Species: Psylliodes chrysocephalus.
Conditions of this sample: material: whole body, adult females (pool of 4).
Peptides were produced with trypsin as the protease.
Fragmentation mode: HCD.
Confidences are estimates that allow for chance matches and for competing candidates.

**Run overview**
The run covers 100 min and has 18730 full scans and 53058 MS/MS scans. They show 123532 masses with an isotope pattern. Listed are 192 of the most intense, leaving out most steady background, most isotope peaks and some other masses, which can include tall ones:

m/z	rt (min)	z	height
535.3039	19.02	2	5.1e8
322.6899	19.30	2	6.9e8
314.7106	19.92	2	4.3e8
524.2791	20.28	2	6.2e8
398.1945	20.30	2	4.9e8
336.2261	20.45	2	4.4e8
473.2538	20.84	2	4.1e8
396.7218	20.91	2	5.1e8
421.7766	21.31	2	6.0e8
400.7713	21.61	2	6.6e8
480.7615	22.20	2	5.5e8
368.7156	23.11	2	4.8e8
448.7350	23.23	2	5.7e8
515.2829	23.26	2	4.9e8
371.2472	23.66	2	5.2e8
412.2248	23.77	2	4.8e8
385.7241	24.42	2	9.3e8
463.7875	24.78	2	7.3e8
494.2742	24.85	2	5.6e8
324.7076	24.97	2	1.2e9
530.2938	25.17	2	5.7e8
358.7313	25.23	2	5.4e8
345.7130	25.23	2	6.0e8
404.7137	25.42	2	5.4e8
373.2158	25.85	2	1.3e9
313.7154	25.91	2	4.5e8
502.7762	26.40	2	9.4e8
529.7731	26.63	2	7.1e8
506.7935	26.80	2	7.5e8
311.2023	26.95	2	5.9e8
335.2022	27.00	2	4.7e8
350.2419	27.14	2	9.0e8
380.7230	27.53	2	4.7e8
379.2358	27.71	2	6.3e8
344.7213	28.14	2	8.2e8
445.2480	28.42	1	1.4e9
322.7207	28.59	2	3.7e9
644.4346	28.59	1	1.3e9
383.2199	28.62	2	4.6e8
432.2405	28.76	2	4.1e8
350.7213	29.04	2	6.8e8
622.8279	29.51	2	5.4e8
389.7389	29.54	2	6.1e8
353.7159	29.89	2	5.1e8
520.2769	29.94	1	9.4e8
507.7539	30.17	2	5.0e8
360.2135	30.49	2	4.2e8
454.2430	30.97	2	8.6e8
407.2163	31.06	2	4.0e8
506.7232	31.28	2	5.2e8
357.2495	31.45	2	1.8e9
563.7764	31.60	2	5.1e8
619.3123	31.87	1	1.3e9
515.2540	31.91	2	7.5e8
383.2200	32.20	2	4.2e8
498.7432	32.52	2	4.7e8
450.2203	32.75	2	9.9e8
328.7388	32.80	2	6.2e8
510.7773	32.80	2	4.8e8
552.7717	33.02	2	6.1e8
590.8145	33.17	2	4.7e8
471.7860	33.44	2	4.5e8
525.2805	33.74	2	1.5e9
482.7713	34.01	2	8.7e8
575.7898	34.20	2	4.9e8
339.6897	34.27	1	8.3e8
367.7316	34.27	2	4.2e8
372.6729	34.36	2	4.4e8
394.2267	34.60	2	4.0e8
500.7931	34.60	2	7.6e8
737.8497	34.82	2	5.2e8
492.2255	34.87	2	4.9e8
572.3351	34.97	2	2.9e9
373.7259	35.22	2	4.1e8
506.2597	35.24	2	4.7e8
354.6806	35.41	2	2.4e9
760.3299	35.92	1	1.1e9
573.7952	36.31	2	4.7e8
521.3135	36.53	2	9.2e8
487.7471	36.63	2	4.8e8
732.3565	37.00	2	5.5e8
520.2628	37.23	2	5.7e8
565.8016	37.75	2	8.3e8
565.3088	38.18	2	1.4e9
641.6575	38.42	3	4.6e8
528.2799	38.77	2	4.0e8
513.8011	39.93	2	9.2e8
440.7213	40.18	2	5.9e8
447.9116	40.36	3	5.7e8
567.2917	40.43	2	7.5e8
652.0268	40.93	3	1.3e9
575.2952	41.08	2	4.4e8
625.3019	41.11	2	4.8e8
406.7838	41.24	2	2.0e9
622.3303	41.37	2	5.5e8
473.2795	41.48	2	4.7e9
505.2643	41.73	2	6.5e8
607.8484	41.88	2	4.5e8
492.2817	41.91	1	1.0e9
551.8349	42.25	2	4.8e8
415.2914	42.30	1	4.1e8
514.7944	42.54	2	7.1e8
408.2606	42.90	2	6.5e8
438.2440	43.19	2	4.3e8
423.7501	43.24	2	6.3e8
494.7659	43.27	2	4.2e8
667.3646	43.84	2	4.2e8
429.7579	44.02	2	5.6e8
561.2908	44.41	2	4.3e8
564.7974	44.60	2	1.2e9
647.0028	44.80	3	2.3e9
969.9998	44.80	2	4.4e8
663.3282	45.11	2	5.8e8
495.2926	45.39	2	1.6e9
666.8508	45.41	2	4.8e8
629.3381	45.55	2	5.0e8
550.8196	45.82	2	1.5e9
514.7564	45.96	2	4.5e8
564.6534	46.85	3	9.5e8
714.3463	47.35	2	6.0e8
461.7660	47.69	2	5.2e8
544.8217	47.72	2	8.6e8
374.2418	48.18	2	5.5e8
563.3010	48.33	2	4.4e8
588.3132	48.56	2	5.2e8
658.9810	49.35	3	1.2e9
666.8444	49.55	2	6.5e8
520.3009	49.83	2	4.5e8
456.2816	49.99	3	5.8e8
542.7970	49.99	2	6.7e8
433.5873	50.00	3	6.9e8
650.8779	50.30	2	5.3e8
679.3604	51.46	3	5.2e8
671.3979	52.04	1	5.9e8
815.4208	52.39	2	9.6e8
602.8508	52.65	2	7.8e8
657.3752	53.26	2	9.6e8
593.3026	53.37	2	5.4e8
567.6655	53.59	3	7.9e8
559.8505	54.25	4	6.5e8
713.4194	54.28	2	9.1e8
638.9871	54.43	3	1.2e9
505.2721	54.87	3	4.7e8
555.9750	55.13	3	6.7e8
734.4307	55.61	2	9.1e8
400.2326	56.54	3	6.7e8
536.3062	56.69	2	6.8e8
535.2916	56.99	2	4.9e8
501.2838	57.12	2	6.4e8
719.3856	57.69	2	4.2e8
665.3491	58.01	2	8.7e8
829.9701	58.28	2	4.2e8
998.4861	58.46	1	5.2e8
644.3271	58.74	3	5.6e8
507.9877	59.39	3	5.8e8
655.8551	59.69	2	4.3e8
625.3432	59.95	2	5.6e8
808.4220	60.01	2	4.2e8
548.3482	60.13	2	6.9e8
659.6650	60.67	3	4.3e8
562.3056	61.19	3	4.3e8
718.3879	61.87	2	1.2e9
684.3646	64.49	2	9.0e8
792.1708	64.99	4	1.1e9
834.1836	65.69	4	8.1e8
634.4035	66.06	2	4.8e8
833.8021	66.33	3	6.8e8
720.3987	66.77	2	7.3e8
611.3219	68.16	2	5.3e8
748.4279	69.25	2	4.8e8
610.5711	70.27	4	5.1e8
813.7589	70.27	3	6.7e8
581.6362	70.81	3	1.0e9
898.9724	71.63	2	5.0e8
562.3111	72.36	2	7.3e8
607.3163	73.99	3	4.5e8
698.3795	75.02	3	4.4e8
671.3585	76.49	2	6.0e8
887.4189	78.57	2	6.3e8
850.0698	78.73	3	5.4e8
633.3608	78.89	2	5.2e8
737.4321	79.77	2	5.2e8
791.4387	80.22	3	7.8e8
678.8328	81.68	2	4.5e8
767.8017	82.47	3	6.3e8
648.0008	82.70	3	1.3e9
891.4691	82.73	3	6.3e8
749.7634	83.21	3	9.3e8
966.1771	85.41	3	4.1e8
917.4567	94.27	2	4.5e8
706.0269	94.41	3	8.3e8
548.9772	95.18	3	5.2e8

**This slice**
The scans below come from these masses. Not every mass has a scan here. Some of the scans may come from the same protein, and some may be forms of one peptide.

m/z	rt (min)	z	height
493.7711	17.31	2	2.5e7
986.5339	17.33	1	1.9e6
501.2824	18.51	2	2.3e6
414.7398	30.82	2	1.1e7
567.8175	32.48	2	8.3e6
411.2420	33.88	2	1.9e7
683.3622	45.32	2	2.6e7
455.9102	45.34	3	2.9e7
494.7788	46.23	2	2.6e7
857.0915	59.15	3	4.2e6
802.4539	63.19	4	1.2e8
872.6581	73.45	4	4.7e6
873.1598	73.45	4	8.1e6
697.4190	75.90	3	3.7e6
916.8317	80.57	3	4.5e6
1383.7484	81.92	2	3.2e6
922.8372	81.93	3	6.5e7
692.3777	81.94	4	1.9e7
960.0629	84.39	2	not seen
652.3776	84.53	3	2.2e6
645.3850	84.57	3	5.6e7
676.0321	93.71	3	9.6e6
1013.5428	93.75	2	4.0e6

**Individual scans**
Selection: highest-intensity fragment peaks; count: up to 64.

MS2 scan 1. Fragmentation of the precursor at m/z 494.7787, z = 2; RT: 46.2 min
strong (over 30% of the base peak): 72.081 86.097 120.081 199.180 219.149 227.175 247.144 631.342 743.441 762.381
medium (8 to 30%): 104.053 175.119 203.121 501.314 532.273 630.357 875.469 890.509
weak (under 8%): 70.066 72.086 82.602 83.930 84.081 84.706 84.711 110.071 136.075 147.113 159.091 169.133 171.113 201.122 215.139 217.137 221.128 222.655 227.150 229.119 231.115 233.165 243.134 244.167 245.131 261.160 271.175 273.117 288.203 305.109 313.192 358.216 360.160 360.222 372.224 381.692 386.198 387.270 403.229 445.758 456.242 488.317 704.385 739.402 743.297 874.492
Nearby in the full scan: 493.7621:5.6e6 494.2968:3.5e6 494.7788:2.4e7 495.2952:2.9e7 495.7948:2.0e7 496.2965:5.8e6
Peak identities: y1+ +R = 175.12 | y3+ +LD = 403.23 | y4+ +E = 532.27 | y5+ +V = 631.34 | y6+ +M = 762.38 | y6++ = 381.69 | y7+ +L = 875.47 | b2+ +LL = 227.18 | b3+ +M = 358.22 | y2-NH3+ = 273.12 | a2+ = 199.18 | int VE-CO = 201.12 | int MV-CO = 203.12 | int EL-CO = 215.14 | int LM-CO = 217.14 | int VE = 229.12 | int MV = 231.12 | int EL = 243.13 | int LM = 245.13 | int MVE = 360.16 | immonium V = 72.08 | immonium L/I = 86.10 | immonium M = 104.05
First choice: LLMVELDR
Confidence: 98%
Source protein: a variant or close relative of Tyrosinase copper-binding domain-containing protein (PSYICH_LOCUS2862, A0A9P0CNQ5)
Likely interfering peptide: VFLENVIR, charge 2, m/z 495.29; its peaks: b2+ = 247.14 | y2+ = 288.20 | y3+ = 387.27 | y4+ = 501.31 | y5+ = 630.36 | y6+ = 743.44 | y7+ = 890.51

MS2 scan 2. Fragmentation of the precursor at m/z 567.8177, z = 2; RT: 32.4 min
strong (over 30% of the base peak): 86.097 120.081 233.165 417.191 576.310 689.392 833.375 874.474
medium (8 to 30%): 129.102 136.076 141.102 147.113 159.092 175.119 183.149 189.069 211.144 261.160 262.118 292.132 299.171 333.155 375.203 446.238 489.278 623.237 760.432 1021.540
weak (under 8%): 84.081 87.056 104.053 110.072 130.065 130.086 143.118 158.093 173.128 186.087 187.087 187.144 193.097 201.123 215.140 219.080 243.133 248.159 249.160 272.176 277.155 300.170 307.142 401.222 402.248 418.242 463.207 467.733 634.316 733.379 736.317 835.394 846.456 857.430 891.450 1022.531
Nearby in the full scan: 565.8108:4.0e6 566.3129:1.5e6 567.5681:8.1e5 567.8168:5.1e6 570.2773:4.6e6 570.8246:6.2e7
Peak identities: y1+ +R = 175.12 | y4+ +GVA = 402.25 | y5+ +S = 489.28 | y6+ +S = 576.31 | y7+ +I = 689.39 | y8+ +A = 760.43 | y9+ +N = 874.47 | y10+ +F = 1021.54 | b2+ +IF = 261.16 | b3+ +N = 375.20 | b4+ +A = 446.24 | y1-NH3+ = 158.09 | a2+ = 233.17 | a4+ = 418.24 | int IS-CO = 173.13 | int NA = 186.09 | int IS = 201.12 | int FN = 262.12 | int NAI = 299.17 | int FNA = 333.16 | immonium L/I = 86.10 | immonium N = 87.06 | immonium F = 120.08
First choice: IFNAISSGVAR
Confidence: 99%
Source protein: a variant or close relative of Tyrosinase copper-binding domain-containing protein (PSYICH_LOCUS2862, A0A9P0CNQ5)

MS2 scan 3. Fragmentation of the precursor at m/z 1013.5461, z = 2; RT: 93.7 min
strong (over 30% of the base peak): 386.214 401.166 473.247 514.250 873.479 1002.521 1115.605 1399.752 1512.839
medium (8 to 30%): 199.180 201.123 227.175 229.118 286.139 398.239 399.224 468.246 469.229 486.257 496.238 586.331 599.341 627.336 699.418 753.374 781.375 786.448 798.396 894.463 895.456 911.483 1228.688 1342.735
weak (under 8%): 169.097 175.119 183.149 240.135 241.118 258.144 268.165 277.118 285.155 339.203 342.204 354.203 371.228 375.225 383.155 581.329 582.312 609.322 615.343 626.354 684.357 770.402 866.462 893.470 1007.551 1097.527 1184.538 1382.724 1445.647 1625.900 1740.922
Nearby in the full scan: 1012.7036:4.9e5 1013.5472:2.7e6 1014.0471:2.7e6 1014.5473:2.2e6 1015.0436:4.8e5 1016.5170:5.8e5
Peak identities: y1+ +R = 175.12 | y3+ +PN = 386.21 | y4+ +S = 473.25 | y5+ +L = 586.33 | y6+ +I = 699.42 | y7+ +S = 786.45 | y8+ +S = 873.48 | y9+ +E = 1002.52 | y10+ +I = 1115.61 | y11+ +I = 1228.69 | y12+ +N = 1342.74 | y13+ +G = 1399.75 | y14+ +L = 1512.84 | b3+ +DGI = 286.14 | b4+ +D = 401.17 | b5+ +I = 514.25 | b6+ +L = 627.34 | b7+ +G = 684.36 | b8+ +N = 798.40 | b9+ +I = 911.48 | y13-NH3+ = 1382.72 | b4-H2O+ = 383.16 | b5-H2O+ = 496.24 | b6-H2O+ = 609.32 | b8-NH3+ = 781.38 | b9-H2O+ = 893.47 | b9-NH3+ = 894.46 | a3+ = 258.14 | a5+ = 486.26 | a6+ = 599.34 | a8+ = 770.40 | int IL-CO = 199.18 | int SI = 201.12 | int IL = 227.18 | int ID = 229.12 | int LGN = 285.16 | int IDI = 342.20 | int ILGN = 398.24 | int GIDI = 399.22
First choice: DGIDILGNIIESSILSPNR
Confidence: 99%
Source protein: a variant or close relative of Tyrosinase copper-binding domain-containing protein (PSYICH_LOCUS2862, A0A9P0CNQ5)

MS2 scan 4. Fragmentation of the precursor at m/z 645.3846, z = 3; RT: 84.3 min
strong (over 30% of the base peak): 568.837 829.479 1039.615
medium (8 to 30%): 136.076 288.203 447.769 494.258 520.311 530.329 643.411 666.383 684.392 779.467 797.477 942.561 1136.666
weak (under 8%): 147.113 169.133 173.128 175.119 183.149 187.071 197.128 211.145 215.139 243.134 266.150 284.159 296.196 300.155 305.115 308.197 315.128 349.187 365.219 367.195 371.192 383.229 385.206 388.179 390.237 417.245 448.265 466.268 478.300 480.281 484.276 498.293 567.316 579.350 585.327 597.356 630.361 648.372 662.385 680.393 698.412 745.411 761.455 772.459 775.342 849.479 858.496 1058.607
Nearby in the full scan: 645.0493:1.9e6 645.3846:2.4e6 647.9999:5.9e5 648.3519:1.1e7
Peak identities: y1+ +R = 175.12 | y2+ +L = 288.20 | y3+ +E = 417.25 | y4+ +L = 530.33 | y5+ +I = 643.41 | y6+ +E = 772.46 | y7+ +G = 829.48 | y8+ +L = 942.56 | y9+ +P = 1039.62 | y9++ = 520.31 | y10+ +P = 1136.67 | y10++ = 568.84 | b2+ +VP = 197.13 | b3+ +V = 296.20 | b4+ +S = 383.23 | b5+ +T = 484.28 | b6+ +I = 597.36 | b7+ +S = 684.39 | b8+ +I = 797.48 | b4-H2O+ = 365.22 | b5-H2O+ = 466.27 | b6-H2O+ = 579.35 | b7-H2O+ = 666.38 | b8-H2O+ = 779.47 | a2+ = 169.13 | int IP-CO = 183.15 | int GE = 187.07 | int IP = 211.15 | int TI = 215.14 | int EI = 243.13 | int PVS-H2O = 266.15 | int PVS = 284.16 | int LGE = 300.16 | int IPP = 308.20 | int PVST = 385.21 | int PPLGE = 494.26 | int PVSTI = 498.29 | int PVSTIS = 585.33
First choice: VPVSTISIPPLGEILELR at M+1
Confidence: 99%
Source protein: Tyrosinase copper-binding domain-containing protein (PSYICH_LOCUS2862, A0A9P0CNQ5)

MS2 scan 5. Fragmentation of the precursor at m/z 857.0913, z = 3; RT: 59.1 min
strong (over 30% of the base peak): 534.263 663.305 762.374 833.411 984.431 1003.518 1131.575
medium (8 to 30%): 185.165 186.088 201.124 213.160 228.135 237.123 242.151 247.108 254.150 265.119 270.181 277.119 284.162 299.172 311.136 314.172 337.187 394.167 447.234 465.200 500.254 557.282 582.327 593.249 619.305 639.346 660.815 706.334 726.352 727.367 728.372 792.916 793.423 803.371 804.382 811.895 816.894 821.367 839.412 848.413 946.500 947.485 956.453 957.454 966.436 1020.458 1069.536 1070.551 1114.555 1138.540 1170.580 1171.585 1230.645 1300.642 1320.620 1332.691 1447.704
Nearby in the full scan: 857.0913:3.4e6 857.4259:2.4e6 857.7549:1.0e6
Peak identities: y4+ = 447.23 | y5+ +S = 534.26 | y6+ +E = 663.31 | y7+ +V = 762.37 | y8+ +A = 833.41 | y9+ +I = 946.50 | y10+ +G = 1003.52 | y11+ +Q = 1131.58 | y12+ +V = 1230.65 | y16++ = 792.92 | b2+ +YT = 265.12 | b4+ +EA = 465.20 | b6+ +QL = 706.33 | b7+ +D = 821.37 | b8+ +Y = 984.43 | y11-NH3+ = 1114.56 | y11-H2O++ = 557.28 | b2-H2O+ = 247.11 | b12-H2O+ = 1320.62 | a2+ = 237.12 | int QG = 186.09 | int VT = 201.12 | int VQ = 228.14 | int QL = 242.15 | int PGV = 254.15 | int QGI = 299.17 | int PGVTVQ = 582.33 | y16++ 13C = 793.42
First choice: YTEAQLDYPGVTVQGIAVESGQSR at M+1
Confidence: 99%
Source protein: a variant or close relative of Tyrosinase copper-binding domain-containing protein (PSYICH_LOCUS2862, A0A9P0CNQ5)

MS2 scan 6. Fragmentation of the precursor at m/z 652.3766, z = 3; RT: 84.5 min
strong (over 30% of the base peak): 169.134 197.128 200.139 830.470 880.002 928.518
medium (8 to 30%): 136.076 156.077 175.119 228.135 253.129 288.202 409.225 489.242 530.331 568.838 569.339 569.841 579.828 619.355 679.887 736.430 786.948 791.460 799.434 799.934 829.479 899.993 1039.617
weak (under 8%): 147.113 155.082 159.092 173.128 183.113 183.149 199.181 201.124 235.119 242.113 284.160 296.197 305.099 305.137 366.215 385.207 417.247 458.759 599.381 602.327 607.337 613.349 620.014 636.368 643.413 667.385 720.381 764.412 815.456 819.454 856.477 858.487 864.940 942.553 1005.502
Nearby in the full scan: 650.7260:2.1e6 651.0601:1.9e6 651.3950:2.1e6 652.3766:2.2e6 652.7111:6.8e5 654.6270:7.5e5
Peak identities: no ion series assigned
First choice: unidentified

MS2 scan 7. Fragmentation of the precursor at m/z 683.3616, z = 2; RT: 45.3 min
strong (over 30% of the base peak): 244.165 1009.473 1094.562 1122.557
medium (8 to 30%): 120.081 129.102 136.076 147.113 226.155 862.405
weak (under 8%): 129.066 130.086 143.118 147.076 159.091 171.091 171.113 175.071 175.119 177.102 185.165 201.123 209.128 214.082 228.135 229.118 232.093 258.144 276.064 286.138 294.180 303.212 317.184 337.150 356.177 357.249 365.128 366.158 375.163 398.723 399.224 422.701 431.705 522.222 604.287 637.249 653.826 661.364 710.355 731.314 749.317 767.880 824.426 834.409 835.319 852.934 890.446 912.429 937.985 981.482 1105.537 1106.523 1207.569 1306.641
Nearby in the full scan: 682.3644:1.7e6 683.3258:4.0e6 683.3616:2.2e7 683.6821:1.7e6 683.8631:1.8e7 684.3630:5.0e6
Peak identities: y1+ +K = 147.11 | y2+ +P = 244.17 | y3+ +I = 357.25 | b6+ = 749.32 | b6++ = 375.16 | b7+ +L = 862.41 | b7++ = 431.71 | b8+ +F = 1009.47 | b9+ +I = 1122.56 | y1-H2O+ = 129.10 | y1-NH3+ = 130.09 | y2-H2O+ = 226.16 | b6-H2O+ = 731.31 | b6-H2O++ = 366.16 | b7-H2O++ = 422.70 | b9-NH3+ = 1105.54 | a7+ = 834.41 | a8+ = 981.48 | a9+ = 1094.56 | int SL = 201.12 | immonium F = 120.08
First choice: RDENFSLFIPK
Confidence: 99%
Source protein: Tyrosinase copper-binding domain-containing protein (PSYICH_LOCUS2862, A0A9P0CNQ5)
Likely interfering peptide: SSGLGIDIVTSEQMNVDRK, charge 3, m/z 683.68; its peaks: b2+ = 175.07 | b3+ = 232.09 | y2+ = 303.21 | y7+ = 890.45 | y9+ = 1106.52 | y10+ = 1207.57 | y11+ = 1306.64

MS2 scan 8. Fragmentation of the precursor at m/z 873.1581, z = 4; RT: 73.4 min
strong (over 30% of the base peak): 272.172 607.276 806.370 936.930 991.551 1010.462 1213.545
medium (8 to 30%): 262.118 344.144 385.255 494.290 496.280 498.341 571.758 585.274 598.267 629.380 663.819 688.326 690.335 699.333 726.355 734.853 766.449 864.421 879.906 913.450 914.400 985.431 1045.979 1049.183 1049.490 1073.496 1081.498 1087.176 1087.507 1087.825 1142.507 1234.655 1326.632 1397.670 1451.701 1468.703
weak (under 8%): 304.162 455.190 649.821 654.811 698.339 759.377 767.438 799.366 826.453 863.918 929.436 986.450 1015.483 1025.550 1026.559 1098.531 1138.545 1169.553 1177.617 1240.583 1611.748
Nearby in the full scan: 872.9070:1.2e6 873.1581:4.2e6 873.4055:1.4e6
Peak identities: y2+ +PR = 272.17 | y3+ +I = 385.26 | y4+ +L = 498.34 | y5+ +M = 629.38 | y6+ +H = 766.45 | y8+ +PQ = 991.55 | y8++ = 496.28 | y9+ +W = 1177.62 | y10+ +G = 1234.66 | y12+ +GC(cam) = 1451.70 | y12++ = 726.36 | y13+ +C(cam) = 1611.75 | y13++ = 806.37 | y14++ +F = 879.91 | y15++ +N = 936.93 | y16++ +F = 1010.46 | y17++ +A = 1045.98 | y18++ +A = 1081.50 | y29+++ = 1087.18 | b3+ +DLD = 344.14 | b6+ +TSR = 688.33 | b11+ = 1142.51 | b11++ = 571.76 | b12+ +A = 1213.55 | b12++ = 607.28 | b13+ +L = 1326.63 | b13++ = 663.82 | b14+ +A = 1397.67 | b14++ = 699.33 | b15+ +A = 1468.70 | b15++ = 734.85 | b12-H2O++ = 598.27 | b13-H2O++ = 654.81 | b14-H2O++ = 690.34 | int FN = 262.12 | int PQGGD = 455.19 | y29+++ 13C = 1087.51
First choice: DLDTSRPQGGDALAAFNFC(cam)GC(cam)GWPQHMLIPR at M+2
Confidence: 99%
Source protein: a variant or close relative of Tyrosinase copper-binding domain-containing protein (PSYICH_LOCUS2862, A0A9P0CNQ5)

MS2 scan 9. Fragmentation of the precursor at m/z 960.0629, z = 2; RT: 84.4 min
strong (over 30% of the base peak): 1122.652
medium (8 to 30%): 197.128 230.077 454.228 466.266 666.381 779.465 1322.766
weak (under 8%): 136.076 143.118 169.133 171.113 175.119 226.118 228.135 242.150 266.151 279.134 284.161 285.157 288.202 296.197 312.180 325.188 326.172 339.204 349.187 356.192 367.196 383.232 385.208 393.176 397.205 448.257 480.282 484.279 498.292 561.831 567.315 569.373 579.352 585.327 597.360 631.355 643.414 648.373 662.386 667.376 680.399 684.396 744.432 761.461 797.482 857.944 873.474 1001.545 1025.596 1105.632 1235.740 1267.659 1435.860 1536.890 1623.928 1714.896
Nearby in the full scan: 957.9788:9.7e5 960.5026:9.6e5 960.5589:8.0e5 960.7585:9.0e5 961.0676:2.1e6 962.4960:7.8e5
Peak identities: y1+ +R = 175.12 | y2+ +L = 288.20 | y5+ +ILE = 643.41 | y9+ = 1025.60 | y10+ +P = 1122.65 | y10++ = 561.83 | y11+ +I = 1235.74 | y12+ +S = 1322.77 | y13+ +I = 1435.86 | y14+ +T = 1536.89 | y15+ +S = 1623.93 | b2+ +VP = 197.13 | b3+ +V = 296.20 | b4+ +S = 383.23 | b5+ +T = 484.28 | b6+ +I = 597.36 | b7+ +S = 684.40 | b8+ +I = 797.48 | y10-NH3+ = 1105.63 | b5-H2O+ = 466.27 | b6-H2O+ = 579.35 | b7-H2O+ = 666.38 | b8-H2O+ = 779.47 | a2+ = 169.13 | int LG-CO = 143.12 | int LG = 171.11 | int PVS-H2O = 266.15 | int PVS = 284.16 | int PVST = 385.21 | int PVSTI = 498.29 | int PVSTIS = 585.33
First choice: VPVSTISIPPLGDILELR
Confidence: 99%
Source protein: a variant or close relative of Tyrosinase copper-binding domain-containing protein (PSYICH_LOCUS2862, A0A9P0CNQ5)

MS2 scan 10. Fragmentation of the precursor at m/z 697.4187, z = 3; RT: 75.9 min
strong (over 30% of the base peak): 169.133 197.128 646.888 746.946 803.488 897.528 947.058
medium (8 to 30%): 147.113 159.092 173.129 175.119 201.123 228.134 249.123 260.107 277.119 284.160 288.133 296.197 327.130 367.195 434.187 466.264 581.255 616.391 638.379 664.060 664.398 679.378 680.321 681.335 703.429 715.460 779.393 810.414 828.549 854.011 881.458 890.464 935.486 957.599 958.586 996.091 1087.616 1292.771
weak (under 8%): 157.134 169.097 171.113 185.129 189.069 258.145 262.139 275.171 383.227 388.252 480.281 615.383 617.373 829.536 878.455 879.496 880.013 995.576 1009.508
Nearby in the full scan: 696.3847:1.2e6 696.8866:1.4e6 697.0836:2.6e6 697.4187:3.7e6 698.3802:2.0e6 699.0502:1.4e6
Peak identities: y1+ +R = 175.12 | y11+ = 1292.77 | y11++ = 646.89 | y12++ +I = 703.43 | y13++ +S = 746.95 | y14++ +I = 803.49 | y15++ +T = 854.01 | y16++ +S = 897.53 | y17++ +V = 947.06 | y18+++ +P = 664.06 | b2+ +VP = 197.13 | b3+ +V = 296.20 | b4+ +S = 383.23 | y11-NH3++ = 638.38 | b5-H2O+ = 466.26 | a2+ = 169.13 | int LG = 171.11 | int IS-CO = 173.13 | int IS = 201.12 | int PVS = 284.16 | y18+++ 13C = 664.40
First choice: VPVSTISIPPLGEILELRR at M+1
Confidence: 99%
Source protein: Tyrosinase copper-binding domain-containing protein (PSYICH_LOCUS2862, A0A9P0CNQ5)

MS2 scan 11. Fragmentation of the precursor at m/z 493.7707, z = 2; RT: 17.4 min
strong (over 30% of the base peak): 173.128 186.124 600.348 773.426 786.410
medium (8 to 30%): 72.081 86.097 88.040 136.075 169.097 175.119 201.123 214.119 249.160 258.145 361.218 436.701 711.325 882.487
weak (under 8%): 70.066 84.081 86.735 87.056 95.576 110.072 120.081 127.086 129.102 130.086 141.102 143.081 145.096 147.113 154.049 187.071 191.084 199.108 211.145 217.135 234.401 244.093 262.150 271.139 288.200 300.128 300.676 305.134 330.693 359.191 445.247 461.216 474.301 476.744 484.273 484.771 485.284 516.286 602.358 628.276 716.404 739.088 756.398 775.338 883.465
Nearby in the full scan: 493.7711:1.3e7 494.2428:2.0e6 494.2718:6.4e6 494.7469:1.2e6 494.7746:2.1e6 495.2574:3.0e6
Peak identities: y1+ +R = 175.12 | y2+ +S = 262.15 | y3+ +V = 361.22 | y4+ +I = 474.30 | y5+ +Q = 602.36 | y6+ +N = 716.40 | y7+ +G = 773.43 | b2+ +NV = 214.12 | b3+ +G = 271.14 | y7-NH3+ = 756.40 | a1+ = 87.06 | a2+ = 186.12 | prec-H2O++ = 484.77 | int GNQ = 300.13 | immonium V = 72.08 | immonium L/I = 86.10
First choice: NVGNQIVSR
Confidence: 99%
Source protein: Tyrosinase copper-binding domain-containing protein (PSYICH_LOCUS2862, A0A9P0CNQ5)

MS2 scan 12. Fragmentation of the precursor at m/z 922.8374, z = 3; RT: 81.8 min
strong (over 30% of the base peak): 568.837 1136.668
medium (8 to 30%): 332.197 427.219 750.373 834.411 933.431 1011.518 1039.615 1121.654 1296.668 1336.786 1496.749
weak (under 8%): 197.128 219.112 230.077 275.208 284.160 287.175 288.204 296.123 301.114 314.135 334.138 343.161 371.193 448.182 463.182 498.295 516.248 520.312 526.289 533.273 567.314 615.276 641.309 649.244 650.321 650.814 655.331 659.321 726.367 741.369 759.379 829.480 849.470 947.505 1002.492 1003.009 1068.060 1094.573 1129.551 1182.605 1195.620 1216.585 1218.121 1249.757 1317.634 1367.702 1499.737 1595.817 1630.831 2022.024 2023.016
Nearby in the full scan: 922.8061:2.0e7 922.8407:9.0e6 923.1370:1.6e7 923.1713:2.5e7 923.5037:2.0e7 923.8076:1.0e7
Peak identities: y2+ +LR = 288.20 | y7+ = 829.48 | y9+ +PL = 1039.62 | y9++ = 520.31 | y10+ +P = 1136.67 | y10++ = 568.84 | y11+ +I = 1249.76 | y12+ +S = 1336.79 | b3+ +FGE = 334.14 | b4+ +E = 463.18 | b6+ +AD = 649.24 | b9+ +GKV = 933.43 | b11+ +PV = 1129.55 | b12+ +S = 1216.59 | b13+ +T = 1317.63 | b13++ = 659.32 | b15++ +IS = 759.38 | b16+ +I = 1630.83 | b13-H2O++ = 650.32 | b15-H2O+ = 1499.74 | b15-H2O++ = 750.37 | int VP = 197.13 | int PVS = 284.16 | int PVSTI = 498.30
First choice: FGEEADGKVPVSTISIPPLGEILELR
Confidence: 99%
Source protein: Tyrosinase copper-binding domain-containing protein (PSYICH_LOCUS2862, A0A9P0CNQ5)

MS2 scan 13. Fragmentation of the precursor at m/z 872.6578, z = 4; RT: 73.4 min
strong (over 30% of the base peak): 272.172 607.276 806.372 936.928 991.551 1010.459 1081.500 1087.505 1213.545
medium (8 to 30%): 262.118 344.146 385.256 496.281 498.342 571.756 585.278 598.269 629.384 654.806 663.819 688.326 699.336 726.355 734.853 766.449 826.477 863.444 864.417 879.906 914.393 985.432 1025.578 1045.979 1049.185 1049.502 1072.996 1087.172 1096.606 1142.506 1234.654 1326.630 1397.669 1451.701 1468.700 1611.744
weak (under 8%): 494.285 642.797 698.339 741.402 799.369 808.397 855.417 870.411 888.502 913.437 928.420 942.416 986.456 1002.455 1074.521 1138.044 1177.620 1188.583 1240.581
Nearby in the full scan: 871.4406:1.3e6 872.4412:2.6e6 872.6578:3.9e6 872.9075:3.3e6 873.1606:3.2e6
Peak identities: y2+ +PR = 272.17 | y3+ +I = 385.26 | y4+ +L = 498.34 | y5+ +M = 629.38 | y6+ +H = 766.45 | y8+ +PQ = 991.55 | y8++ = 496.28 | y9+ +W = 1177.62 | y10+ +G = 1234.65 | y12+ +GC(cam) = 1451.70 | y12++ = 726.36 | y13+ +C(cam) = 1611.74 | y13++ = 806.37 | y14++ +F = 879.91 | y15++ +N = 936.93 | y16++ +F = 1010.46 | y17++ +A = 1045.98 | y18++ +A = 1081.50 | y19++ +L = 1138.04 | y29+++ = 1087.17 | b3+ +DLD = 344.15 | b6+ +TSR = 688.33 | b8+ +PQ = 913.44 | b11+ +GGD = 1142.51 | b11++ = 571.76 | b12+ +A = 1213.55 | b12++ = 607.28 | b13+ +L = 1326.63 | b13++ = 663.82 | b14+ +A = 1397.67 | b14++ = 699.34 | b15+ +A = 1468.70 | b15++ = 734.85 | b16++ +F = 808.40 | y15-NH3++ = 928.42 | y18-NH3++ = 1073.00 | b12-H2O++ = 598.27 | b13-H2O++ = 654.81 | int FN = 262.12 | y29+++ 13C = 1087.51
First choice: DLDTSRPQGGDALAAFNFC(cam)GC(cam)GWPQHMLIPR
Confidence: 99%
Source protein: a variant or close relative of Tyrosinase copper-binding domain-containing protein (PSYICH_LOCUS2862, A0A9P0CNQ5)

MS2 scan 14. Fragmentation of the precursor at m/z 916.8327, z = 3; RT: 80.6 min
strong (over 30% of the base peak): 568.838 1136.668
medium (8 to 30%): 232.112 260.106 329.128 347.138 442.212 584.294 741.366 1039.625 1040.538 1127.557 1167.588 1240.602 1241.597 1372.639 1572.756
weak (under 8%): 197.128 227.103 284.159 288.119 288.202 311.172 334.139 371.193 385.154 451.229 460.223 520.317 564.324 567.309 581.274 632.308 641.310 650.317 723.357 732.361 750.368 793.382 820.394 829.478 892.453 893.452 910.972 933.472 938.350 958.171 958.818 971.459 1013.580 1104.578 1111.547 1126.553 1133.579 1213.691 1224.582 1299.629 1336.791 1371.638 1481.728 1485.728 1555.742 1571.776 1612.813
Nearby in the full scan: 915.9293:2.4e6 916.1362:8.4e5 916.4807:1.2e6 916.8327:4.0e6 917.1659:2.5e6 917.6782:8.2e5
Peak identities: y2+ +LR = 288.20 | y7+ = 829.48 | y9+ +PL = 1039.63 | y9++ = 520.32 | y10+ +P = 1136.67 | y10++ = 568.84 | y12+ +SI = 1336.79 | b3+ +FGE = 334.14 | b11+ = 1111.55 | b13+ +ST = 1299.63 | b13++ = 650.32 | b15++ +IS = 750.37 | b16+ +I = 1612.81 | b13-H2O++ = 641.31 | b15-H2O+ = 1481.73 | b15-H2O++ = 741.37 | int VP = 197.13 | int PVS = 284.16
First choice: FGEEAD(-h2o)GKVPVSTISIPPLGEILELR
Confidence: 25%
Next best: FGEE(-h2o)ADGKVPVSTISIPPLGEILELR (5%); other (70%)
Source protein: Tyrosinase copper-binding domain-containing protein (PSYICH_LOCUS2862, A0A9P0CNQ5), if the peptide is right

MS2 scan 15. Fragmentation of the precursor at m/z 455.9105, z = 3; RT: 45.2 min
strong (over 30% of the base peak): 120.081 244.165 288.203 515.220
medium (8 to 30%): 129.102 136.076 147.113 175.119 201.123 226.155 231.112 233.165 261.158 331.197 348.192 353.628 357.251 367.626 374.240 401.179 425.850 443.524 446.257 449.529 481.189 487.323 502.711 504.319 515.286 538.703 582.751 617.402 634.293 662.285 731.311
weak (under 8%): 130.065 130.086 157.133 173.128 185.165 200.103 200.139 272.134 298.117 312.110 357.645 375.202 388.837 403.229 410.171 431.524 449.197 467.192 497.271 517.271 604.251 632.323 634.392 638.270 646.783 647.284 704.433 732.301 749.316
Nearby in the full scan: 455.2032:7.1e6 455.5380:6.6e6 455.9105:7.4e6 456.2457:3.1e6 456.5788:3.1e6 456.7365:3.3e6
The same neutral mass as scan 7, in a different charge state and at about the same time. Shared peaks include that scan's b6+, y1+, y2+ and y3+.
Peak identities: y1+ +K = 147.11 | y2+ +P = 244.17 | y3+ +I = 357.25 | y4+ +F = 504.32 | y5+ +L = 617.40 | y6+ +S = 704.43 | b2+ +RD = 272.13 | b3+ +E = 401.18 | b4+ +N = 515.22 | b5+ +F = 662.29 | b6+ +S = 749.32 | y1-H2O+ = 129.10 | y1-NH3+ = 130.09 | y2-H2O+ = 226.16 | b6-H2O+ = 731.31 | b6-NH3+ = 732.30 | a5+ = 634.29 | int FSL = 348.19 | immonium F = 120.08
First choice: RDENFSLFIPK
Confidence: 99%
Source protein: Tyrosinase copper-binding domain-containing protein (PSYICH_LOCUS2862, A0A9P0CNQ5)

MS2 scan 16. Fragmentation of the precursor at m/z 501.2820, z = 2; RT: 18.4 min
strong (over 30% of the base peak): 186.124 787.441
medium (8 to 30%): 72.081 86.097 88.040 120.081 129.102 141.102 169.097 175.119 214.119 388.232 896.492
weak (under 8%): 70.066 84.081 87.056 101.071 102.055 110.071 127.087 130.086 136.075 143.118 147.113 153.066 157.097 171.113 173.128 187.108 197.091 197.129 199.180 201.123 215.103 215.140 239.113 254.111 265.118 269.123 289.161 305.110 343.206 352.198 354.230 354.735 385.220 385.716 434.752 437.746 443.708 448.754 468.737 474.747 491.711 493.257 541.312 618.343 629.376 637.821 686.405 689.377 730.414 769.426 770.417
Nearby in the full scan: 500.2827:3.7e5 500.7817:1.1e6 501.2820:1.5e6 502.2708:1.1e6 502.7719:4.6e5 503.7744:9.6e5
Peak identities: y1+ +R = 175.12 | y2+ +N = 289.16 | y3+ +V = 388.23 | y5+ +QI = 629.38 | y6+ +T = 730.41 | y7+ +G = 787.44 | b2+ +NV = 214.12 | y7-H2O+ = 769.43 | y7-NH3+ = 770.42 | y7-H2O++ = 385.22 | y7-NH3++ = 385.72 | y8-H2O++ = 434.75 | b2-NH3+ = 197.09 | b3-NH3+ = 254.11 | a1+ = 87.06 | a2+ = 186.12 | int VG-CO = 129.10 | int VG = 157.10 | immonium V = 72.08 | immonium L/I = 86.10 | immonium Q = 101.07
First choice: NVGTQIVNR at M+1
Confidence: 99%
Source protein: a variant or close relative of Tyrosinase copper-binding domain-containing protein (PSYICH_LOCUS2862, A0A9P0CNQ5)

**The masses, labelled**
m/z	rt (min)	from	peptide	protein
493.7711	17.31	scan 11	NVGNQIVSR	Tyrosinase copper-binding domain-containing protein (A0A9P0CNQ5)
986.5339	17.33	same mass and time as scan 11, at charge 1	NVGNQIVSR	Tyrosinase copper-binding domain-containing protein (A0A9P0CNQ5)
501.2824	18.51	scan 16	NVGTQIVNR at M+1	a variant or close relative of Tyrosinase copper-binding domain-containing protein (A0A9P0CNQ5)
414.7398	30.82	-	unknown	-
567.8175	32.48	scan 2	IFNAISSGVAR	a variant or close relative of Tyrosinase copper-binding domain-containing protein (A0A9P0CNQ5)
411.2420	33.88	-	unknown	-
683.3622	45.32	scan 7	RDENFSLFIPK	Tyrosinase copper-binding domain-containing protein (A0A9P0CNQ5)
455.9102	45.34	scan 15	RDENFSLFIPK	Tyrosinase copper-binding domain-containing protein (A0A9P0CNQ5)
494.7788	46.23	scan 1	LLMVELDR	a variant or close relative of Tyrosinase copper-binding domain-containing protein (A0A9P0CNQ5)
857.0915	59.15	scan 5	YTEAQLDYPGVTVQGIAVESGQSR at M+1	a variant or close relative of Tyrosinase copper-binding domain-containing protein (A0A9P0CNQ5)
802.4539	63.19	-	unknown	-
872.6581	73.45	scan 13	DLDTSRPQGGDALAAFNFC(cam)GC(cam)GWPQHMLIPR	a variant or close relative of Tyrosinase copper-binding domain-containing protein (A0A9P0CNQ5)
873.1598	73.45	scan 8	DLDTSRPQGGDALAAFNFC(cam)GC(cam)GWPQHMLIPR at M+2	a variant or close relative of Tyrosinase copper-binding domain-containing protein (A0A9P0CNQ5)
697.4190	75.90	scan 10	VPVSTISIPPLGEILELRR at M+1	Tyrosinase copper-binding domain-containing protein (A0A9P0CNQ5)
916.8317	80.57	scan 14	FGEEAD(-h2o)GKVPVSTISIPPLGEILELR (only a guess)	Tyrosinase copper-binding domain-containing protein (A0A9P0CNQ5), if the peptide is right
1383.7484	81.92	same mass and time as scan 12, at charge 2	FGEEADGKVPVSTISIPPLGEILELR	Tyrosinase copper-binding domain-containing protein (A0A9P0CNQ5)
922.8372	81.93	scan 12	FGEEADGKVPVSTISIPPLGEILELR	Tyrosinase copper-binding domain-containing protein (A0A9P0CNQ5)
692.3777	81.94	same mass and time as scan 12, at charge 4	FGEEADGKVPVSTISIPPLGEILELR	Tyrosinase copper-binding domain-containing protein (A0A9P0CNQ5)
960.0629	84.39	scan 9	VPVSTISIPPLGDILELR	a variant or close relative of Tyrosinase copper-binding domain-containing protein (A0A9P0CNQ5)
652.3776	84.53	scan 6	unknown	-
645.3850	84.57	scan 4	VPVSTISIPPLGEILELR at M+1	Tyrosinase copper-binding domain-containing protein (A0A9P0CNQ5)
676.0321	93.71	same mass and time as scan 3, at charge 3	DGIDILGNIIESSILSPNR	a variant or close relative of Tyrosinase copper-binding domain-containing protein (A0A9P0CNQ5)
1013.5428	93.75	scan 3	DGIDILGNIIESSILSPNR	a variant or close relative of Tyrosinase copper-binding domain-containing protein (A0A9P0CNQ5)

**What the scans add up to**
- Scans 1, 2, 3, 4, 5, 7, 8, 9, 10, 11, 12, 13, 15 and 16: 12 peptides of Tyrosinase copper-binding domain-containing protein (PSYICH_LOCUS2862, A0A9P0CNQ5) or of its close relatives. Scan 14 may belong here too.